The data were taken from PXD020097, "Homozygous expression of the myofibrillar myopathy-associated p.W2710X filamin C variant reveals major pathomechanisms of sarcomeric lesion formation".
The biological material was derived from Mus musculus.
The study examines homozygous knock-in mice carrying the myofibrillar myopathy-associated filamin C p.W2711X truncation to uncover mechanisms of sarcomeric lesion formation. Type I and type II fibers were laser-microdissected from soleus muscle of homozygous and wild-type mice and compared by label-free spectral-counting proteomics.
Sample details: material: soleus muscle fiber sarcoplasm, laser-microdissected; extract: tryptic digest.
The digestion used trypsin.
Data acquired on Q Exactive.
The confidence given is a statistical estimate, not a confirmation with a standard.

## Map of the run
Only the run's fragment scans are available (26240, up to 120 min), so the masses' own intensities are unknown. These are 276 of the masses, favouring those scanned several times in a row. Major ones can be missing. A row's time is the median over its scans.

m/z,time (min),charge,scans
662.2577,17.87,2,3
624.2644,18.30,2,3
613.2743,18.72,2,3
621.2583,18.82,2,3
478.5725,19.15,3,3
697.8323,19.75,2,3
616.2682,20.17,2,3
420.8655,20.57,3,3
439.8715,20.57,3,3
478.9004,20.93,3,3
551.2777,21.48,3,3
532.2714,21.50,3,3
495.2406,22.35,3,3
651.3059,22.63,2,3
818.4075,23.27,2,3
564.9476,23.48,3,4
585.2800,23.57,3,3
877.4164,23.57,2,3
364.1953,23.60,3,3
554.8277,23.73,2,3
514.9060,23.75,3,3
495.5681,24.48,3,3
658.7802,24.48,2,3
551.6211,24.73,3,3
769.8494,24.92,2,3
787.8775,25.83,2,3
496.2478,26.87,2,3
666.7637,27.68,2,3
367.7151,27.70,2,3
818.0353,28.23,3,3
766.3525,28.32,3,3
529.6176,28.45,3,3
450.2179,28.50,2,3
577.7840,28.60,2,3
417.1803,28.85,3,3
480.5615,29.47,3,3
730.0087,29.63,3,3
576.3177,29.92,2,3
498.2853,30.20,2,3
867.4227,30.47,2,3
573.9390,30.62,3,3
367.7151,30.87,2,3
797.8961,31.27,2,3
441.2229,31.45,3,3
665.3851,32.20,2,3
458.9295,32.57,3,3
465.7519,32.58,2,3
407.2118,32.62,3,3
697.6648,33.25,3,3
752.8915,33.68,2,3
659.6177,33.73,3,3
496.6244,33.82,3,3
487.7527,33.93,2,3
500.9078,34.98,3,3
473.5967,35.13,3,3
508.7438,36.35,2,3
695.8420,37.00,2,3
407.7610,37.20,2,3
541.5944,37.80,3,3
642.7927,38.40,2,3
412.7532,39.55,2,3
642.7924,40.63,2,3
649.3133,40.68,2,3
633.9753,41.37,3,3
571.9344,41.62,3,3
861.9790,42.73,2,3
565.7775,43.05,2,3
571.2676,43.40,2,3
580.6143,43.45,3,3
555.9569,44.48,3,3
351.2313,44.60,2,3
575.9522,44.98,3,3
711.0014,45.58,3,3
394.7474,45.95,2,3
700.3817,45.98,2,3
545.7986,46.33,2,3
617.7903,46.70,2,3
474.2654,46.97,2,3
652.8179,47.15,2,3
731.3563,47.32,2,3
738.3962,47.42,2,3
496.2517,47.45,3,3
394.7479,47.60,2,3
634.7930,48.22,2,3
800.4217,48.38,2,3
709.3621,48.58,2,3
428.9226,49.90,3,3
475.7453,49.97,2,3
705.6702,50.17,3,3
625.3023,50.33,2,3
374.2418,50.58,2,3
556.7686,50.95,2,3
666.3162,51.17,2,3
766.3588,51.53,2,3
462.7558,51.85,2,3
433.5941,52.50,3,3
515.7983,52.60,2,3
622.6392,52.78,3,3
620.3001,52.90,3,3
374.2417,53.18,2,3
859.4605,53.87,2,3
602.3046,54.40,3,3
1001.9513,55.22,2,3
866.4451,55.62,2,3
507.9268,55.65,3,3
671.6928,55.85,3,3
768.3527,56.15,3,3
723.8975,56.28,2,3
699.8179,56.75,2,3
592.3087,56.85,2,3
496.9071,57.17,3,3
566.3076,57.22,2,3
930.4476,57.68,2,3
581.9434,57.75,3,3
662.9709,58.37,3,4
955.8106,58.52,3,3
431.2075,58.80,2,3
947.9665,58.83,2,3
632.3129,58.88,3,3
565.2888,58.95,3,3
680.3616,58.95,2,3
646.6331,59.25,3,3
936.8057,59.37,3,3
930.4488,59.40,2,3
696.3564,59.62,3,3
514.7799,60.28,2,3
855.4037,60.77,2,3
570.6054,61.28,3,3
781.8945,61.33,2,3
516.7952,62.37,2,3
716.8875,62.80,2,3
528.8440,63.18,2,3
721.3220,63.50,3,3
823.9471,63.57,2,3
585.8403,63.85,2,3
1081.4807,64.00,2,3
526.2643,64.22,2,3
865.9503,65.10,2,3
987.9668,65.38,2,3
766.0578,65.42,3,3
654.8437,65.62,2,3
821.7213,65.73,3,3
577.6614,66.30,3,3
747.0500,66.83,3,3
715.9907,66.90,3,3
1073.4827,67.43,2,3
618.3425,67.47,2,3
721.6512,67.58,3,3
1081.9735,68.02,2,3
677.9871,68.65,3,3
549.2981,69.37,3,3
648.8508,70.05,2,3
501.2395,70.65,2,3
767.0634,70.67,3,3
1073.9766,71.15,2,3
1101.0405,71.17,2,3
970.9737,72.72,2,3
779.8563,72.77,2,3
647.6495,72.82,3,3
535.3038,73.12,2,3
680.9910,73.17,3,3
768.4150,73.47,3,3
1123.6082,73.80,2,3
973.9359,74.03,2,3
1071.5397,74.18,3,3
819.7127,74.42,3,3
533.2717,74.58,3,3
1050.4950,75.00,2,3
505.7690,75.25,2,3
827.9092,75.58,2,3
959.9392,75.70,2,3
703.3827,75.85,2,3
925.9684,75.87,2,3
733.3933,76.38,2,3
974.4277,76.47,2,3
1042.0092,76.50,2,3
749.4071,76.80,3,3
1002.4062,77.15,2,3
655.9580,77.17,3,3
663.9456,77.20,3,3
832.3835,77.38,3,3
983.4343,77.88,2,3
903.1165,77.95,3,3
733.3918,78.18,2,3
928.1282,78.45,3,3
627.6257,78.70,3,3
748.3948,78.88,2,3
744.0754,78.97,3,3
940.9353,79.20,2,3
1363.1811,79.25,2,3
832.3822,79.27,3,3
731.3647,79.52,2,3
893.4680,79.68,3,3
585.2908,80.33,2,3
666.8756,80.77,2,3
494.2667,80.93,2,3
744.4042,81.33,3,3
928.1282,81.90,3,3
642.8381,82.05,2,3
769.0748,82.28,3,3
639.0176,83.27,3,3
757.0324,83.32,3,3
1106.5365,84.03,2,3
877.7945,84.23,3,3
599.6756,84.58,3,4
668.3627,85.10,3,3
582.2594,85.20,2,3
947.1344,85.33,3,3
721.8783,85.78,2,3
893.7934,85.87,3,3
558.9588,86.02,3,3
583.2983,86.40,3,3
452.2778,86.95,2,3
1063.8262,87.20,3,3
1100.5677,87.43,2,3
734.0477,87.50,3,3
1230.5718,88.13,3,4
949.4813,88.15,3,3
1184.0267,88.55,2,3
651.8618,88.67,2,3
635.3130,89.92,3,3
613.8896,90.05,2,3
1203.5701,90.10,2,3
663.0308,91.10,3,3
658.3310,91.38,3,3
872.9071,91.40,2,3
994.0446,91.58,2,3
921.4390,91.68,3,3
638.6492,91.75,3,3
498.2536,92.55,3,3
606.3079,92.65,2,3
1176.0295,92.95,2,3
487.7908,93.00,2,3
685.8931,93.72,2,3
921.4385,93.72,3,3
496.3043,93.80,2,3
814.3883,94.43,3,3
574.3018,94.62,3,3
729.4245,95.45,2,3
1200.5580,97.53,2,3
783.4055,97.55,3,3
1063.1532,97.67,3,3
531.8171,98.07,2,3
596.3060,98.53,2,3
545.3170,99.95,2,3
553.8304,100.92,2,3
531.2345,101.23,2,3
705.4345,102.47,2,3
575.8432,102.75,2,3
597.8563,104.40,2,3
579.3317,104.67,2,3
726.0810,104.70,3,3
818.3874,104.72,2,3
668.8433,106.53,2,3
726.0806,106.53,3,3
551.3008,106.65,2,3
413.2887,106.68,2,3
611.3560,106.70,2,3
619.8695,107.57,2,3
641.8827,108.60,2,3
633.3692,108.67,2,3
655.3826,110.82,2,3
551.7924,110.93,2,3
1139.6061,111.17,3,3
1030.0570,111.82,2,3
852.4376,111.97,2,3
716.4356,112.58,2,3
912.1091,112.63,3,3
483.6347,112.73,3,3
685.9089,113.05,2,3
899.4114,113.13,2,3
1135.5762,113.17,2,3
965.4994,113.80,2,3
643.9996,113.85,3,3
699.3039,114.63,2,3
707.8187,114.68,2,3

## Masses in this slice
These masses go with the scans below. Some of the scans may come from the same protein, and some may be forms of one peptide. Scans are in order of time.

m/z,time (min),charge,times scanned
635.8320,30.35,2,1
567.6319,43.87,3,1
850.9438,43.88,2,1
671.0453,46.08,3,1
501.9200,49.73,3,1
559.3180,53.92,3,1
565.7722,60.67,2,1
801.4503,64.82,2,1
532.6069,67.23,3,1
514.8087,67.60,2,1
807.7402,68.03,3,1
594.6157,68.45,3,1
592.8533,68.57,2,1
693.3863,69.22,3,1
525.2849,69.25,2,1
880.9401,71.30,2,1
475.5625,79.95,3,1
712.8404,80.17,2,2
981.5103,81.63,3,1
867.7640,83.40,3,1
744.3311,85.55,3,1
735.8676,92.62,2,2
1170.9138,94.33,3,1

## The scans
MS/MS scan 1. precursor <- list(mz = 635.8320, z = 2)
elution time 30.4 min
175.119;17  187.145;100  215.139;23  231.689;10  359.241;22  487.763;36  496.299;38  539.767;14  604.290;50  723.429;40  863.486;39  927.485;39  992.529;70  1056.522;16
Identified fragments: {"y1+ +R": 175.119, "y3+ +AL": 359.241, "y4+ +H": 496.299, "y7+ +GAV": 723.429, "y9+ +GM[+15.9949]": 927.485, "y10+ +E": 1056.522, "b2+ +TL": 215.139, "y9-CH4SO+": 863.486, "y10-CH4SO+": 992.529, "b11-H2O++": 539.767, "a2+": 187.145}
Call: TLEGM[+15.9949]GAVHALR - 0.99

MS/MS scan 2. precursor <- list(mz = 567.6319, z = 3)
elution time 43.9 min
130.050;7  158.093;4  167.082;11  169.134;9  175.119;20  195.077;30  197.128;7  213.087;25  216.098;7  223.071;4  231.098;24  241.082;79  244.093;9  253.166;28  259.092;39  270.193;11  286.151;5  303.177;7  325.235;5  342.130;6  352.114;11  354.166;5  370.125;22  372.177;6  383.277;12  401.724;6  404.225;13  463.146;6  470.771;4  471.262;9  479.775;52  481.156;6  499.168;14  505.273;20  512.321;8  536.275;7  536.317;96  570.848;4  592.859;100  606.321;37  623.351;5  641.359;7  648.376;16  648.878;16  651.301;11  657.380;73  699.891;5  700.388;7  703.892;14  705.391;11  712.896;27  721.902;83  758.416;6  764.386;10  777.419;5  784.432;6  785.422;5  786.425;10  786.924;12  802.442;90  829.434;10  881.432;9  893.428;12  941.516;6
Identified fragments: {"y1+ +R": 175.119, "y2+ +Q": 303.177, "y3+ +T": 404.225, "y4+ +T": 505.273, "y5+ +T": 606.321, "y6+ +V": 705.391, "y7+ +P": 802.442, "y7++": 401.724, "y8++ +R": 479.775, "y9++ +L": 536.317, "y10++ +L": 592.859, "y11++ +E": 657.380, "y12++ +E": 721.902, "y13++ +E": 786.425, "b2+ +EE": 259.092, "y1-NH3+": 158.093, "y2-NH3+": 286.151, "y7-H2O+": 784.432, "y7-NH3+": 785.422, "y8-NH3+": 941.516, "y8-H2O++": 470.771, "y8-NH3++": 471.262, "y11-H2O++": 648.376, "y12-H2O++": 712.896, "y13-H2O++": 777.419, "b2-H2O+": 241.082, "b3-H2O+": 370.125, "b4-H2O+": 499.168, "b7-H2O+": 881.432, "a2+": 231.098, "int. PV-CO": 169.134, "int. PV": 197.128, "int. LR": 270.193, "int. EEL-H2O": 354.166, "int. EEL": 372.177, "int. LLR": 383.277, "int. ELLR": 512.321, "y11-H2O++ isotope": 648.878, "y13++ isotope": 786.924}
Call: EEEELLRPVTTTQR - 0.99

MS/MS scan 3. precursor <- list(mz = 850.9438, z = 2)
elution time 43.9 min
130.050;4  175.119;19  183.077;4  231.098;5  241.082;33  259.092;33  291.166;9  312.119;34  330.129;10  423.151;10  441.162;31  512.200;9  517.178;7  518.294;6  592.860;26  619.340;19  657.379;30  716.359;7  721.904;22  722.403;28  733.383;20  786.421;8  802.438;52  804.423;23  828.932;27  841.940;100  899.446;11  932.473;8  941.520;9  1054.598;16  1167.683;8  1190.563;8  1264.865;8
The same neutral mass as scan 2, at another charge and at about the same time. Shared peaks include scan 2's b2+, y1+, y7+, y10++, y11++, y12++ and y13++.
Identified fragments: {"y1+ +R": 175.119, "y7+": 802.438, "y10++ +LLR": 592.860, "y11++ +E": 657.379, "y12++ +E": 721.904, "y13++ +E": 786.421, "b2+ +EE": 259.092, "b4+ +EE": 517.178, "b7+ +LLR": 899.446, "y8-NH3+": 941.520, "y9-NH3+": 1054.598, "y10-NH3+": 1167.683, "b2-H2O+": 241.082, "a2+": 231.098, "precursor-H2O++": 841.940, "y12++ isotope": 722.403}
Call: EEEELLRPVTTTQR - 0.90

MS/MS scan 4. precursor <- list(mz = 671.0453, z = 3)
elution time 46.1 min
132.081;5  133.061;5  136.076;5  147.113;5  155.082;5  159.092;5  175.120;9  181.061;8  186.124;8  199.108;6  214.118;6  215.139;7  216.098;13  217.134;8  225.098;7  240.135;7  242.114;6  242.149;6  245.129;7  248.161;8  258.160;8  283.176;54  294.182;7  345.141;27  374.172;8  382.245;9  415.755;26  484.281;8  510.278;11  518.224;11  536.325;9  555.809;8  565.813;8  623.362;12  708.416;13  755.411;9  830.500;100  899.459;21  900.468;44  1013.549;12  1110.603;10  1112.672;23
Identified fragments: {"y1+ +K": 147.113, "y2+ +T": 248.161, "y8+": 830.500, "y8++": 415.755, "y11+ +PGK": 1112.672, "b2+ +[+57.0215]-SP": 242.114, "b4+ +FE": 518.224, "b8+": 899.459, "a2+": 214.118, "int. KPG": 283.176, "int. PFE": 374.172, "int. KPGV": 382.245, "int. PTITA": 484.281}
Call: [+57.0215]-SPFEKPGVPGKPTITAVTK - 0.30; alternatively anything else - 0.70

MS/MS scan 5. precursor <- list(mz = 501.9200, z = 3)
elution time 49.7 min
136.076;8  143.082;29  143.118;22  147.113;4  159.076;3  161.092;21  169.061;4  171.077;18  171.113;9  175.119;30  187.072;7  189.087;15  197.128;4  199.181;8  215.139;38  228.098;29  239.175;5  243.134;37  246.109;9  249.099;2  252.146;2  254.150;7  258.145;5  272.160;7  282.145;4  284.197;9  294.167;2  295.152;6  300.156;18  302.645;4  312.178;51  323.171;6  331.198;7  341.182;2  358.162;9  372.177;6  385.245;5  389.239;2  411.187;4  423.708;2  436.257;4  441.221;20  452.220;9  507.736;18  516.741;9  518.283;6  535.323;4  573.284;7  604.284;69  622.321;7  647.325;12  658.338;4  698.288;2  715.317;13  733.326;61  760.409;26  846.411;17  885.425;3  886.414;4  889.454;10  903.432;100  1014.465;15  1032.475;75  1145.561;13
Identified fragments: {"y1+ +R": 175.119, "y2+ +H": 312.178, "y3+ +E": 441.221, "y4+ +Y": 604.284, "y4++": 302.645, "y5+ +E": 733.326, "y6+ +L": 846.411, "y6++": 423.708, "y7+ +G": 903.432, "y7++": 452.220, "y8+ +E": 1032.475, "y8++": 516.741, "y9+ +I": 1145.561, "y9++": 573.284, "b2+ +ST": 189.087, "b3+ +G": 246.109, "b7+": 658.338, "y2-H2O+": 294.167, "y2-NH3+": 295.152, "y5-H2O+": 715.317, "y5-H2O++": 358.162, "y7-H2O+": 885.425, "y7-NH3+": 886.414, "y8-H2O+": 1014.465, "y8-H2O++": 507.736, "b2-H2O+": 171.077, "b3-H2O+": 228.098, "b4-H2O+": 341.182, "a2+": 161.092, "int. GL-CO": 143.118, "int. TG": 159.076, "int. EG-H2O": 169.061, "int. GL": 171.113, "int. EG": 187.072, "int. TGL-H2O": 254.150, "int. TGL": 272.160, "int. IEG-H2O": 282.145, "int. GLI": 284.197, "int. IEG": 300.156, "int. TGLI": 385.245, "imm Y": 136.076}
Call: STGLIEGLEYEHR - 0.99
Probably co-isolated: LEIEELEK (2+, m/z 501.77): y1+ 147.113, b2+ 243.134, y3+ 389.239, y4+ 518.283, y5+ 647.325, y6+ 760.409, y7+ 889.454

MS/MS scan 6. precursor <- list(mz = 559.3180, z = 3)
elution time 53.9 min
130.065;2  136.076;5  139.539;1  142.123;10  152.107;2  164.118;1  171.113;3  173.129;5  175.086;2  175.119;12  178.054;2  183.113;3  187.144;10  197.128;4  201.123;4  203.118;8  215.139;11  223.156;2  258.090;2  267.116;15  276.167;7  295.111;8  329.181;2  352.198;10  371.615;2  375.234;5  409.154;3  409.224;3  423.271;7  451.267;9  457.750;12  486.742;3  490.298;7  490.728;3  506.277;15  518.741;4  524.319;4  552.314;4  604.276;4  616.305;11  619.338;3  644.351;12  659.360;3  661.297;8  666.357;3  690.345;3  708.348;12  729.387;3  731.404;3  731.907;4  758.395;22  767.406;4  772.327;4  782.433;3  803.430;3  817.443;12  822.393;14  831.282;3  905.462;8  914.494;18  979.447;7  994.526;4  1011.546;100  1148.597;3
Identified fragments: {"y1+ +R": 175.119, "y4+ +TTL": 490.298, "y5+ +E": 619.338, "y7+ +PT": 817.443, "y7++": 409.224, "y8+ +P": 914.494, "y8++": 457.750, "y9+ +P": 1011.546, "y9++": 506.277, "y10+ +H": 1148.597, "y13++ +VTL": 731.404, "b2+ +LT": 215.139, "b12++": 644.351, "y9-NH3+": 994.526, "b2-H2O+": 197.128, "a2+": 187.144, "int. TV-CO": 173.129, "int. TV-H2O": 183.113, "int. TV": 201.123, "int. TLH": 352.198, "int. VTLH": 451.267, "y13++ isotope": 731.907}
Call: LTVTLHPPPTETTLR - 0.99

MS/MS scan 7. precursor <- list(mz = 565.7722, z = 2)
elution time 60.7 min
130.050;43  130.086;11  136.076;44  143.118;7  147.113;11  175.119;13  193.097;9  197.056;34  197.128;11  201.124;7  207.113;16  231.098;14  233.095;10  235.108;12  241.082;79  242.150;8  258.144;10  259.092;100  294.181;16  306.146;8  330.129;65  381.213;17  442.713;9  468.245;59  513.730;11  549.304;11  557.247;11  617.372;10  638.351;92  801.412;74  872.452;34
Identified fragments: {"y1+ +K": 147.113, "y2+ +F": 294.181, "y3+ +S": 381.213, "y4+ +S": 468.245, "y6+ +AV": 638.351, "y7+ +Y": 801.412, "y8+ +A": 872.452, "b1+ +[+27.9949]-T": 130.050, "b2+ +E": 259.092, "b3+ +A": 330.129, "y1-NH3+": 130.086, "y5-H2O+": 549.304, "b2-H2O+": 241.082, "a2+": 231.098, "int. AY-CO": 207.113, "int. AY": 235.108, "int. AVS": 258.144, "int. AYA": 306.146, "imm Y": 136.076}
Call: [+27.9949]-TEAYAVSSFK - 0.90

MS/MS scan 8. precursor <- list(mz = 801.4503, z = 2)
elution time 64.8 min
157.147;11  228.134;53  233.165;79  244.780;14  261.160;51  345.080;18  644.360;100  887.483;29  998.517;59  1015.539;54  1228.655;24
Identified fragments: {"y6+": 644.360, "y8+ +SK[+27.9949]": 887.483, "y9+ +Q": 1015.539, "y11+ +NV": 1228.655, "b2+ +FI": 261.160, "y9-NH3+": 998.517, "a2+": 233.165, "int. LN": 228.134}
Call: FILNVQSK[+27.9949]PTAEVK - 0.35; alternatively anything else - 0.65

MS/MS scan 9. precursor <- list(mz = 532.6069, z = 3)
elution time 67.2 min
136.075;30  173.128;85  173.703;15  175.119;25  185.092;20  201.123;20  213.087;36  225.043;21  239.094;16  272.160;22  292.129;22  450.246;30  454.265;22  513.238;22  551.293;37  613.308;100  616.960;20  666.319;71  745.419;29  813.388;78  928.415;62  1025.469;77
Identified fragments: {"y1+ +R": 175.119, "y3+ +QF": 450.246, "y4+ +Y": 613.308, "y6+ +AE": 813.388, "y7+ +D": 928.415, "y8+ +P": 1025.469, "y8++": 513.238, "b2+ +TV": 201.123, "b5-H2O+": 454.265, "a2+": 173.128, "int. PD-CO": 185.092, "int. PD": 213.087, "int. TGL": 272.160, "int. YQ": 292.129, "imm Y": 136.075}
Call: TVTGLVPDAEYQFR - 0.99

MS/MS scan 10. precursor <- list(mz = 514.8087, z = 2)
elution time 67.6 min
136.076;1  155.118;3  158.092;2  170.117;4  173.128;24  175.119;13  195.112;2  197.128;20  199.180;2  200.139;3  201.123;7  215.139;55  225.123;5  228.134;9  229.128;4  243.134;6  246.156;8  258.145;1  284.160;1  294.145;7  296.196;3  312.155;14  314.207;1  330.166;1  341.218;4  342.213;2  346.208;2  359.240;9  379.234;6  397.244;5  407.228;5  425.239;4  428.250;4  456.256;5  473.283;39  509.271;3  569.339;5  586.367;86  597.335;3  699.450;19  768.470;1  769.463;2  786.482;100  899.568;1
Identified fragments: {"y1+ +R": 175.119, "y2+ +A": 246.156, "y3+ +I": 359.240, "y4+ +N": 473.283, "y5+ +L": 586.367, "y6+ +I": 699.450, "y7+ +S": 786.482, "y8+ +I": 899.568, "b2+ +EI": 243.134, "b3+ +S": 330.166, "y1-NH3+": 158.092, "y2-NH3+": 229.128, "y3-NH3+": 342.213, "y4-NH3+": 456.256, "y5-NH3+": 569.339, "y7-H2O+": 768.470, "y7-NH3+": 769.463, "b2-H2O+": 225.123, "b3-H2O+": 312.155, "b4-H2O+": 425.239, "a2+": 215.139, "int. IS-CO": 173.128, "int. LN-CO": 200.139, "int. IS": 201.123, "int. LN": 228.134, "int. ISI-H2O": 296.196, "int. ISI": 314.207, "int. ILN": 341.218, "int. SILN": 428.250}
Call: EISILNIAR - 0.99

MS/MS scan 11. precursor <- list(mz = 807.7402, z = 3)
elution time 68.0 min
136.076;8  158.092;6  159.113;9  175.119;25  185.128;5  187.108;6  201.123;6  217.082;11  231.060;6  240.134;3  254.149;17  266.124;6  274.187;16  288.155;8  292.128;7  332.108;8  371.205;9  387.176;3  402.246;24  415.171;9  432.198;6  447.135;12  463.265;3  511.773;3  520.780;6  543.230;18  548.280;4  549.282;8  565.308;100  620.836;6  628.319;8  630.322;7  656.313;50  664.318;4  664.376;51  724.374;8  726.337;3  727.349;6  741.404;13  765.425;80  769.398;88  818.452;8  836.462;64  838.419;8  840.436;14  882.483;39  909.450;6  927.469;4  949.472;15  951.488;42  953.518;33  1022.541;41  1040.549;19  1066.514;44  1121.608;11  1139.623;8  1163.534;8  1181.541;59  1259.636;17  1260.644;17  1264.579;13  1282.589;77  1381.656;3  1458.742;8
Identified fragments: {"y1+ +R": 175.119, "y2+ +V": 274.187, "y3+ +Q": 402.246, "y4+ +Y": 565.308, "y5+ +V": 664.376, "y6+ +T": 765.425, "y7+ +A": 836.462, "y8+ +D": 951.488, "y9+ +D": 1066.514, "y10+ +D": 1181.541, "y11+ +T": 1282.589, "y12+ +V": 1381.656, "b4+": 415.171, "b5+ +Q": 543.230, "b6+ +L": 656.313, "b7+ +I": 769.398, "b8+ +I": 882.483, "b9+ +A": 953.518, "b10+ +S": 1040.549, "b10++": 520.780, "b11+ +V": 1139.623, "b12++ +T": 620.836, "y1-NH3+": 158.092, "y4-NH3+": 548.280, "y7-H2O+": 818.452, "y10-H2O+": 1163.534, "y11-H2O+": 1264.579, "y13-NH3++": 726.337, "b10-H2O+": 1022.541, "b10-H2O++": 511.773, "b11-H2O+": 1121.608, "b14-NH3++": 727.349, "a4+": 387.176, "a6+": 628.319, "a7+": 741.404, "int. SV-CO": 159.113, "int. IA": 185.128, "int. SV": 187.108, "int. VT": 201.123, "int. TD": 217.082, "int. DD": 231.060, "int. HQ": 266.124, "int. SVT": 288.155, "int. YQ": 292.128, "int. TDD": 332.108, "int. TDDD": 447.135, "imm Y": 136.076}
Call: GGYHQLIIASVTDDDATVYQVR - 0.99

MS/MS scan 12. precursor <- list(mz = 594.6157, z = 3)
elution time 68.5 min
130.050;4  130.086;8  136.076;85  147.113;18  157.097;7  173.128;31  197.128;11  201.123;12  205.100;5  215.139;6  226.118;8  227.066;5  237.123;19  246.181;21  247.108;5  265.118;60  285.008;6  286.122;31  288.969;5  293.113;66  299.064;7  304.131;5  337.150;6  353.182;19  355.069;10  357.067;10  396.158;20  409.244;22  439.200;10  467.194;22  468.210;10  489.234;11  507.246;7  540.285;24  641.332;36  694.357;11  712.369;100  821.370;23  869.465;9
Identified fragments: {"y1+ +K": 147.113, "y2+ +V": 246.181, "y3+ +Y": 409.244, "y4+ +M": 540.285, "y5+ +T": 641.332, "y6+ +A": 712.369, "b2+ +YE": 293.113, "b4+ +IT": 507.246, "y1-NH3+": 130.086, "y6-H2O+": 694.357, "b4-H2O+": 489.234, "a2+": 265.118, "int. GV": 157.097, "int. IT-H2O": 197.128, "int. IT": 215.139, "int. ATM-H2O": 286.122, "int. ATM": 304.131, "int. TMY": 396.158, "int. ATMY": 467.194, "imm Y": 136.076}
Call: YEITYEDGVATMYVK - 0.99

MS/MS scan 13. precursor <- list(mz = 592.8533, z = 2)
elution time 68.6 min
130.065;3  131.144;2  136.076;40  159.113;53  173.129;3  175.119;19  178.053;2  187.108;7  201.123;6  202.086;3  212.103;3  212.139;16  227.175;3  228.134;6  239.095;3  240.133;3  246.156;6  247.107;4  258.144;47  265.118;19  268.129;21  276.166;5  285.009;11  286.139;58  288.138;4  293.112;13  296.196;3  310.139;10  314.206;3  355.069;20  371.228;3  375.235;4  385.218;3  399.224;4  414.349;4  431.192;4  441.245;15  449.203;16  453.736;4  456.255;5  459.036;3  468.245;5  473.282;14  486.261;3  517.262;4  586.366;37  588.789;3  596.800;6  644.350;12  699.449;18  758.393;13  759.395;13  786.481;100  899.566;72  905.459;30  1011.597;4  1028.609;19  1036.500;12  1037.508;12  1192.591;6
Against scan 10, the neutral mass is about 156.09 Da heavier. Recurring here: scan 10's y1+, y2+, y4+, y5+, y6+, y7+ and y8+. Shifted by that mass: that scan's b2+ to 399.224 (b3+ here).
Identified fragments: {"y1+ +R": 175.119, "y2+ +A": 246.156, "y4+ +NI": 473.282, "y5+ +L": 586.366, "y6+ +I": 699.449, "y7+ +S": 786.481, "y8+ +I": 899.566, "y9+ +E": 1028.609, "b2+ +K[+27.9949]E": 286.139, "b3+ +I": 399.224, "y4-NH3+": 456.255, "b2-H2O+": 268.129, "b4-H2O+": 468.245, "a2+": 258.144, "a3+": 371.228, "int. IS-CO": 173.129, "int. IS": 201.123, "int. IL": 227.175, "int. LN": 228.134, "int. ISI-H2O": 296.196, "int. ISI": 314.206}
Call: K[+27.9949]EISILNIAR - 0.85; alternatively anything else - 0.15

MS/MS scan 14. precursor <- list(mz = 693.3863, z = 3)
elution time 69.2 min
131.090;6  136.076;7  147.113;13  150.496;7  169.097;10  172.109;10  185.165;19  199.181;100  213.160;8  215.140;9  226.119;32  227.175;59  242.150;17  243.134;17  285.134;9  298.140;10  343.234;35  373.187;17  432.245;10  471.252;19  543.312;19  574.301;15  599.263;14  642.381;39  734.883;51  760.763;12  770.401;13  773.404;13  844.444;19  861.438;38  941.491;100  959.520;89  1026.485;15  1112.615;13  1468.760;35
Identified fragments: {"y1+ +K": 147.113, "y3+ +K[+27.9949]E": 432.245, "y5+ +PL": 642.381, "y8+ +PGY": 959.520, "y12+": 1468.760, "y12++": 734.883, "y13++ +A": 770.401, "b2+ +LL": 227.175, "y15-NH3++": 861.438, "a2+": 199.181, "int. AP": 169.097, "int. PQ": 226.119, "int. LQ": 242.150, "int. FH": 285.134, "int. PQF": 373.187, "imm Y": 136.076}
Call: LLLQAAPQFHPGYPLK[+27.9949]EK - 0.40; alternatively anything else - 0.60

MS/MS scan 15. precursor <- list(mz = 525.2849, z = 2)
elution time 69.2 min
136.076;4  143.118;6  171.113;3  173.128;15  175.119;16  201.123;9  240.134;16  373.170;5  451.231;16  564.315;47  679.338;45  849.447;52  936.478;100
Identified fragments: {"y1+ +R": 175.119, "y3+ +FE": 451.231, "y4+ +I": 564.315, "y5+ +D": 679.338, "y7+ +GL": 849.447, "y8+ +S": 936.478, "b2+ +IS": 201.123, "b3-H2O+": 240.134, "a2+": 173.128, "int. GL-CO": 143.118, "int. GL": 171.113, "int. SGLD": 373.170}
Call: ISGLDIFER - 0.99

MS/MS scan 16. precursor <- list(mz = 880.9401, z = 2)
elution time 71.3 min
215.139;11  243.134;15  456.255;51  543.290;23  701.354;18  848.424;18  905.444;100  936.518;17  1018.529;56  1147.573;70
Identified fragments: {"y4+": 456.255, "y5+ +S": 543.290, "y7+ +SA": 701.354, "y8+ +F": 848.424, "y9+ +G": 905.444, "y10+ +L": 1018.529, "b2+ +LE": 243.134, "a2+": 215.139}
Call: LEEELELGFSASPPSR - 0.99

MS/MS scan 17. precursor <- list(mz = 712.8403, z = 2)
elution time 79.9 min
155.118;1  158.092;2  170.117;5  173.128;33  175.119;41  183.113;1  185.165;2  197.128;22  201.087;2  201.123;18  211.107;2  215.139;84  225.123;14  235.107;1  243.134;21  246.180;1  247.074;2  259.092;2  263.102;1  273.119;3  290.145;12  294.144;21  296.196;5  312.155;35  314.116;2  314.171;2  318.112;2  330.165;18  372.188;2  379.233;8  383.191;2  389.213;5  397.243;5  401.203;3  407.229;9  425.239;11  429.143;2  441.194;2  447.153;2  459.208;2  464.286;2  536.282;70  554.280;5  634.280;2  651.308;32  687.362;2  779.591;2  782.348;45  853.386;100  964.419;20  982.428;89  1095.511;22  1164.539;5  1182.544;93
Identified fragments: {"y1+ +R": 175.119, "y2+ +D": 290.145, "y3+ +V": 389.213, "y4+ +F": 536.282, "y5+ +D": 651.308, "y6+ +M": 782.348, "y7+ +A": 853.386, "y8+ +E": 982.428, "y9+ +L": 1095.511, "y10+ +S": 1182.544, "b2+ +EI": 243.134, "b3+ +S": 330.165, "y1-NH3+": 158.092, "y2-NH3+": 273.119, "y3-NH3+": 372.188, "y5-NH3+": 634.280, "y8-H2O+": 964.419, "y10-H2O+": 1164.539, "b2-H2O+": 225.123, "b3-H2O+": 312.155, "b4-H2O+": 425.239, "b5-H2O+": 554.280, "a2+": 215.139, "int. IS-CO": 173.128, "int. IS-H2O": 183.113, "int. EA": 201.087, "int. IS": 201.123, "int. DF-CO": 235.107, "int. MD": 247.074, "int. DF": 263.102, "int. LEA": 314.171, "int. AMD": 318.112, "int. SLEA": 401.203, "int. EAMD": 447.153}
Call: EISLEAMDFVDR - 0.99

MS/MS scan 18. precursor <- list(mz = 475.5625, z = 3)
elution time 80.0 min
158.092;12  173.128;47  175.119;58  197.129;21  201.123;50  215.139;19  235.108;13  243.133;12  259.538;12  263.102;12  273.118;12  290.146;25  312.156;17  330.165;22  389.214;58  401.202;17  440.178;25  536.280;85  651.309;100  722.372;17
Same neutral mass as scan 17, in a different charge state and at about the same time. Recurring here: scan 17's b2+, b3+, y1+, y2+, y3+, y4+ and y5+.
Identified fragments: {"y1+ +R": 175.119, "y2+ +D": 290.146, "y3+ +V": 389.214, "y4+ +F": 536.280, "y5+ +D": 651.309, "b2+ +EI": 243.133, "b3+ +S": 330.165, "y1-NH3+": 158.092, "y2-NH3+": 273.118, "b3-H2O+": 312.156, "a2+": 215.139, "int. IS-CO": 173.128, "int. IS": 201.123, "int. DF-CO": 235.108, "int. DF": 263.102, "int. SLEA": 401.202}
Call: EISLEAMDFVDR - 0.99

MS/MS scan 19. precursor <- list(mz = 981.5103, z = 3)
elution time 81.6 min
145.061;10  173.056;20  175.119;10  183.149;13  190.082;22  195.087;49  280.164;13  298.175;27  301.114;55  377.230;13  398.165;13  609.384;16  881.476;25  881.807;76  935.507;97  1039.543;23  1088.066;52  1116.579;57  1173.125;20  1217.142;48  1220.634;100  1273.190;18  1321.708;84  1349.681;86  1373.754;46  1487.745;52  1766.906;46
Identified fragments: {"y1+ +R": 175.119, "y5+": 609.384, "y7+ +YY": 935.507, "y10+ +GLD": 1220.634, "y11+ +E": 1349.681, "y17++": 1039.543, "y18++ +P": 1088.066, "y19++ +G": 1116.579, "y20++ +L": 1173.125, "y22++ +LS": 1273.190, "y23++ +P": 1321.708, "y23+++": 881.476, "b2+ +DG": 173.056, "b3+ +Q": 301.114, "b4+ +P": 398.165, "a2+": 145.061, "int. PLS-H2O": 280.164, "int. PLS": 298.175, "y23+++ isotope": 881.807}
Call: DGQPLSLGPHIEIVHEGLDYYALHIR - 0.90

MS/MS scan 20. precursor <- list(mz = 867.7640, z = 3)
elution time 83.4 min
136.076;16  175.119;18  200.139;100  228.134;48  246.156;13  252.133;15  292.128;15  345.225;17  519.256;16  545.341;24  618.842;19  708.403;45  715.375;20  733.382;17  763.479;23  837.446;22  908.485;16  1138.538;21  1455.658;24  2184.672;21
Identified fragments: {"y1+ +R": 175.119, "y2+ +A": 246.156, "y3+ +V": 345.225, "y5+ +TV": 545.341, "y6+ +Y": 708.403, "y7+ +E": 837.446, "y8+ +A": 908.485, "y10+ +DD": 1138.538, "y13+ +TTD": 1455.658, "b2+ +[+57.0215]-GL": 228.134, "b4+ +YQ": 519.256, "b6+ +LT": 733.382, "b6-H2O+": 715.375, "a2+": 200.139, "int. YQ": 292.128, "imm Y": 136.076}
Call: [+57.0215]-GLYQLTINSVTTDDDAEYTVVAR - 0.70; alternatively anything else - 0.30

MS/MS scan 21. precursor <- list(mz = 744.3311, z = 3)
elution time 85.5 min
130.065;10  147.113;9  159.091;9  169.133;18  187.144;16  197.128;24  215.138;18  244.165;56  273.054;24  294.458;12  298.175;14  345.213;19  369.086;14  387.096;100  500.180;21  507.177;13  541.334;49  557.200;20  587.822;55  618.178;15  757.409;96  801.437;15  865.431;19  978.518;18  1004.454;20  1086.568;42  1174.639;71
Identified fragments: {"y1+ +K": 147.113, "y2+ +P": 244.165, "y3+ +T": 345.213, "y5+ +PV": 541.334, "y7+ +SE": 757.409, "y10+ +SEI": 1086.568, "b2+ +C[+39.9949]E": 273.054, "b3+ +N": 387.096, "b4+ +L": 500.180, "b5+ +G": 557.200, "b3-H2O+": 369.086, "int. PV-CO": 169.133, "int. PV": 197.128, "int. PVT": 298.175, "imm W": 159.091}
Call: C[+39.9949]ENLGGESEWSEISEPVTPK - 0.75; alternatively anything else - 0.25

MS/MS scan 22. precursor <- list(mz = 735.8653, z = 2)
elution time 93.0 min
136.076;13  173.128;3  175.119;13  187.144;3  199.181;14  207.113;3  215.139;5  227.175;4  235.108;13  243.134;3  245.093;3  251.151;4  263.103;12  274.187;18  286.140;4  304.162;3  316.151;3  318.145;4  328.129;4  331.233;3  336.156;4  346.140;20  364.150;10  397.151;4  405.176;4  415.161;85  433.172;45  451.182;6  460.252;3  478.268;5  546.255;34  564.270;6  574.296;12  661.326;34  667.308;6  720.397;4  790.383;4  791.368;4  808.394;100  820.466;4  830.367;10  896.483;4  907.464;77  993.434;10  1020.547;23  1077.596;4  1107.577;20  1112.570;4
Identified fragments: {"y1+ +R": 175.119, "y2+ +E": 304.162, "y4+ +GV": 460.252, "y5+ +N": 574.296, "y6+ +S": 661.326, "y7+ +F": 808.394, "y8+ +V": 907.464, "y9+ +L": 1020.547, "y10+ +S": 1107.577, "b2+ +[+27.9949]-SF": 263.103, "b3+ +T": 364.150, "b4+ +S": 451.182, "b5+ +L": 564.270, "y7-H2O+": 790.383, "y7-NH3+": 791.368, "b2-H2O+": 245.093, "b3-H2O+": 346.140, "b4-H2O+": 433.172, "b5-H2O+": 546.255, "a2+": 235.108, "a3+": 336.156, "int. GVE": 286.140}
Call: [+27.9949]-SFTSLVFSNGVER - 0.85; alternatively anything else - 0.15

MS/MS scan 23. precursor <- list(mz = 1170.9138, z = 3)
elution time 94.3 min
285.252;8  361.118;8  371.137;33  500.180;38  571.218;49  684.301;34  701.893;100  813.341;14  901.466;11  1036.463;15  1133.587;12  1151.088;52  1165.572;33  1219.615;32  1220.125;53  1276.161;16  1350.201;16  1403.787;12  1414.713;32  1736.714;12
Identified fragments: {"y9+": 1133.587, "y11++ +IR": 701.893, "y14++ +HFD": 901.466, "y19++": 1151.088, "y20++ +H": 1219.615, "y21++ +L": 1276.161, "b3+ +[-17.0265]-QVC[+57.0215]": 371.137, "b4+ +E": 500.180, "b5+ +A": 571.218, "b6+ +L": 684.301, "b7+ +E": 813.341, "int. C[+57.0215]EA": 361.118, "y20++ isotope": 1220.125}
Call: [-17.0265]-QVC[+57.0215]EALEFLHSQNIGHFDIRPENIIYQTR - 0.90

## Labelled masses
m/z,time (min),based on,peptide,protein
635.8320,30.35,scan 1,TLEGM[+15.9949]GAVHALR,Ttn
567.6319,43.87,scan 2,EEEELLRPVTTTQR,Ttn
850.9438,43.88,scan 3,EEEELLRPVTTTQR,Ttn
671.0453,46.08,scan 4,[+57.0215]-SPFEKPGVPGKPTITAVTK (only a guess),"Ttn, if the peptide is right"
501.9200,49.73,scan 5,STGLIEGLEYEHR,Ttn
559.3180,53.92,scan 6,LTVTLHPPPTETTLR,Ttn
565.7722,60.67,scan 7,[+27.9949]-TEAYAVSSFK,Ttn
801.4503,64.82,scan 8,FILNVQSK[+27.9949]PTAEVK (only a guess),"Ttn, if the peptide is right"
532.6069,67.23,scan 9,TVTGLVPDAEYQFR,Ttn
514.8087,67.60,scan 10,EISILNIAR,Ttn
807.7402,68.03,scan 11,GGYHQLIIASVTDDDATVYQVR,Ttn
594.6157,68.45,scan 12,YEITYEDGVATMYVK,Ttn
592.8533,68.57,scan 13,K[+27.9949]EISILNIAR,Ttn
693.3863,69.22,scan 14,LLLQAAPQFHPGYPLK[+27.9949]EK (only a guess),"Ttn, if the peptide is right"
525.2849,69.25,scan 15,ISGLDIFER,Ttn
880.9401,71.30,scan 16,LEEELELGFSASPPSR,Ttn
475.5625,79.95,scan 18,EISLEAMDFVDR,Ttn
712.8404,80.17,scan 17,EISLEAMDFVDR,Ttn
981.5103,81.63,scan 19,DGQPLSLGPHIEIVHEGLDYYALHIR,Ttn
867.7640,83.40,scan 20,[+57.0215]-GLYQLTINSVTTDDDAEYTVVAR (uncertain),"Ttn, if the peptide is right"
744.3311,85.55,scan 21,C[+39.9949]ENLGGESEWSEISEPVTPK (uncertain),"Ttn, if the peptide is right"
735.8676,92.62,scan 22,[+27.9949]-SFTSLVFSNGVER,Ttn
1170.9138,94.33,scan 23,[-17.0265]-QVC[+57.0215]EALEFLHSQNIGHFDIRPENIIYQTR,Ttn

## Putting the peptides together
- Scans 1, 2, 3, 5, 6, 7, 9, 10, 11, 12, 13, 15, 16, 17, 18, 19, 22 and 23: 16 peptides of Titin (Ttn, A2ASS6). These scans cover residues 31782-31794, 32179-32192, 32771-32792, 32819-32830, 32870-32882, 33083-33092, 33116-33124, 33143-33171, 33262-33273, 33404-33418, 33568-33582, 33619-33644, 33904-33919, 33990-34003 and 34280-34289 of its 35213 residues. Scans 4, 8, 14, 20 and 21 may belong here too.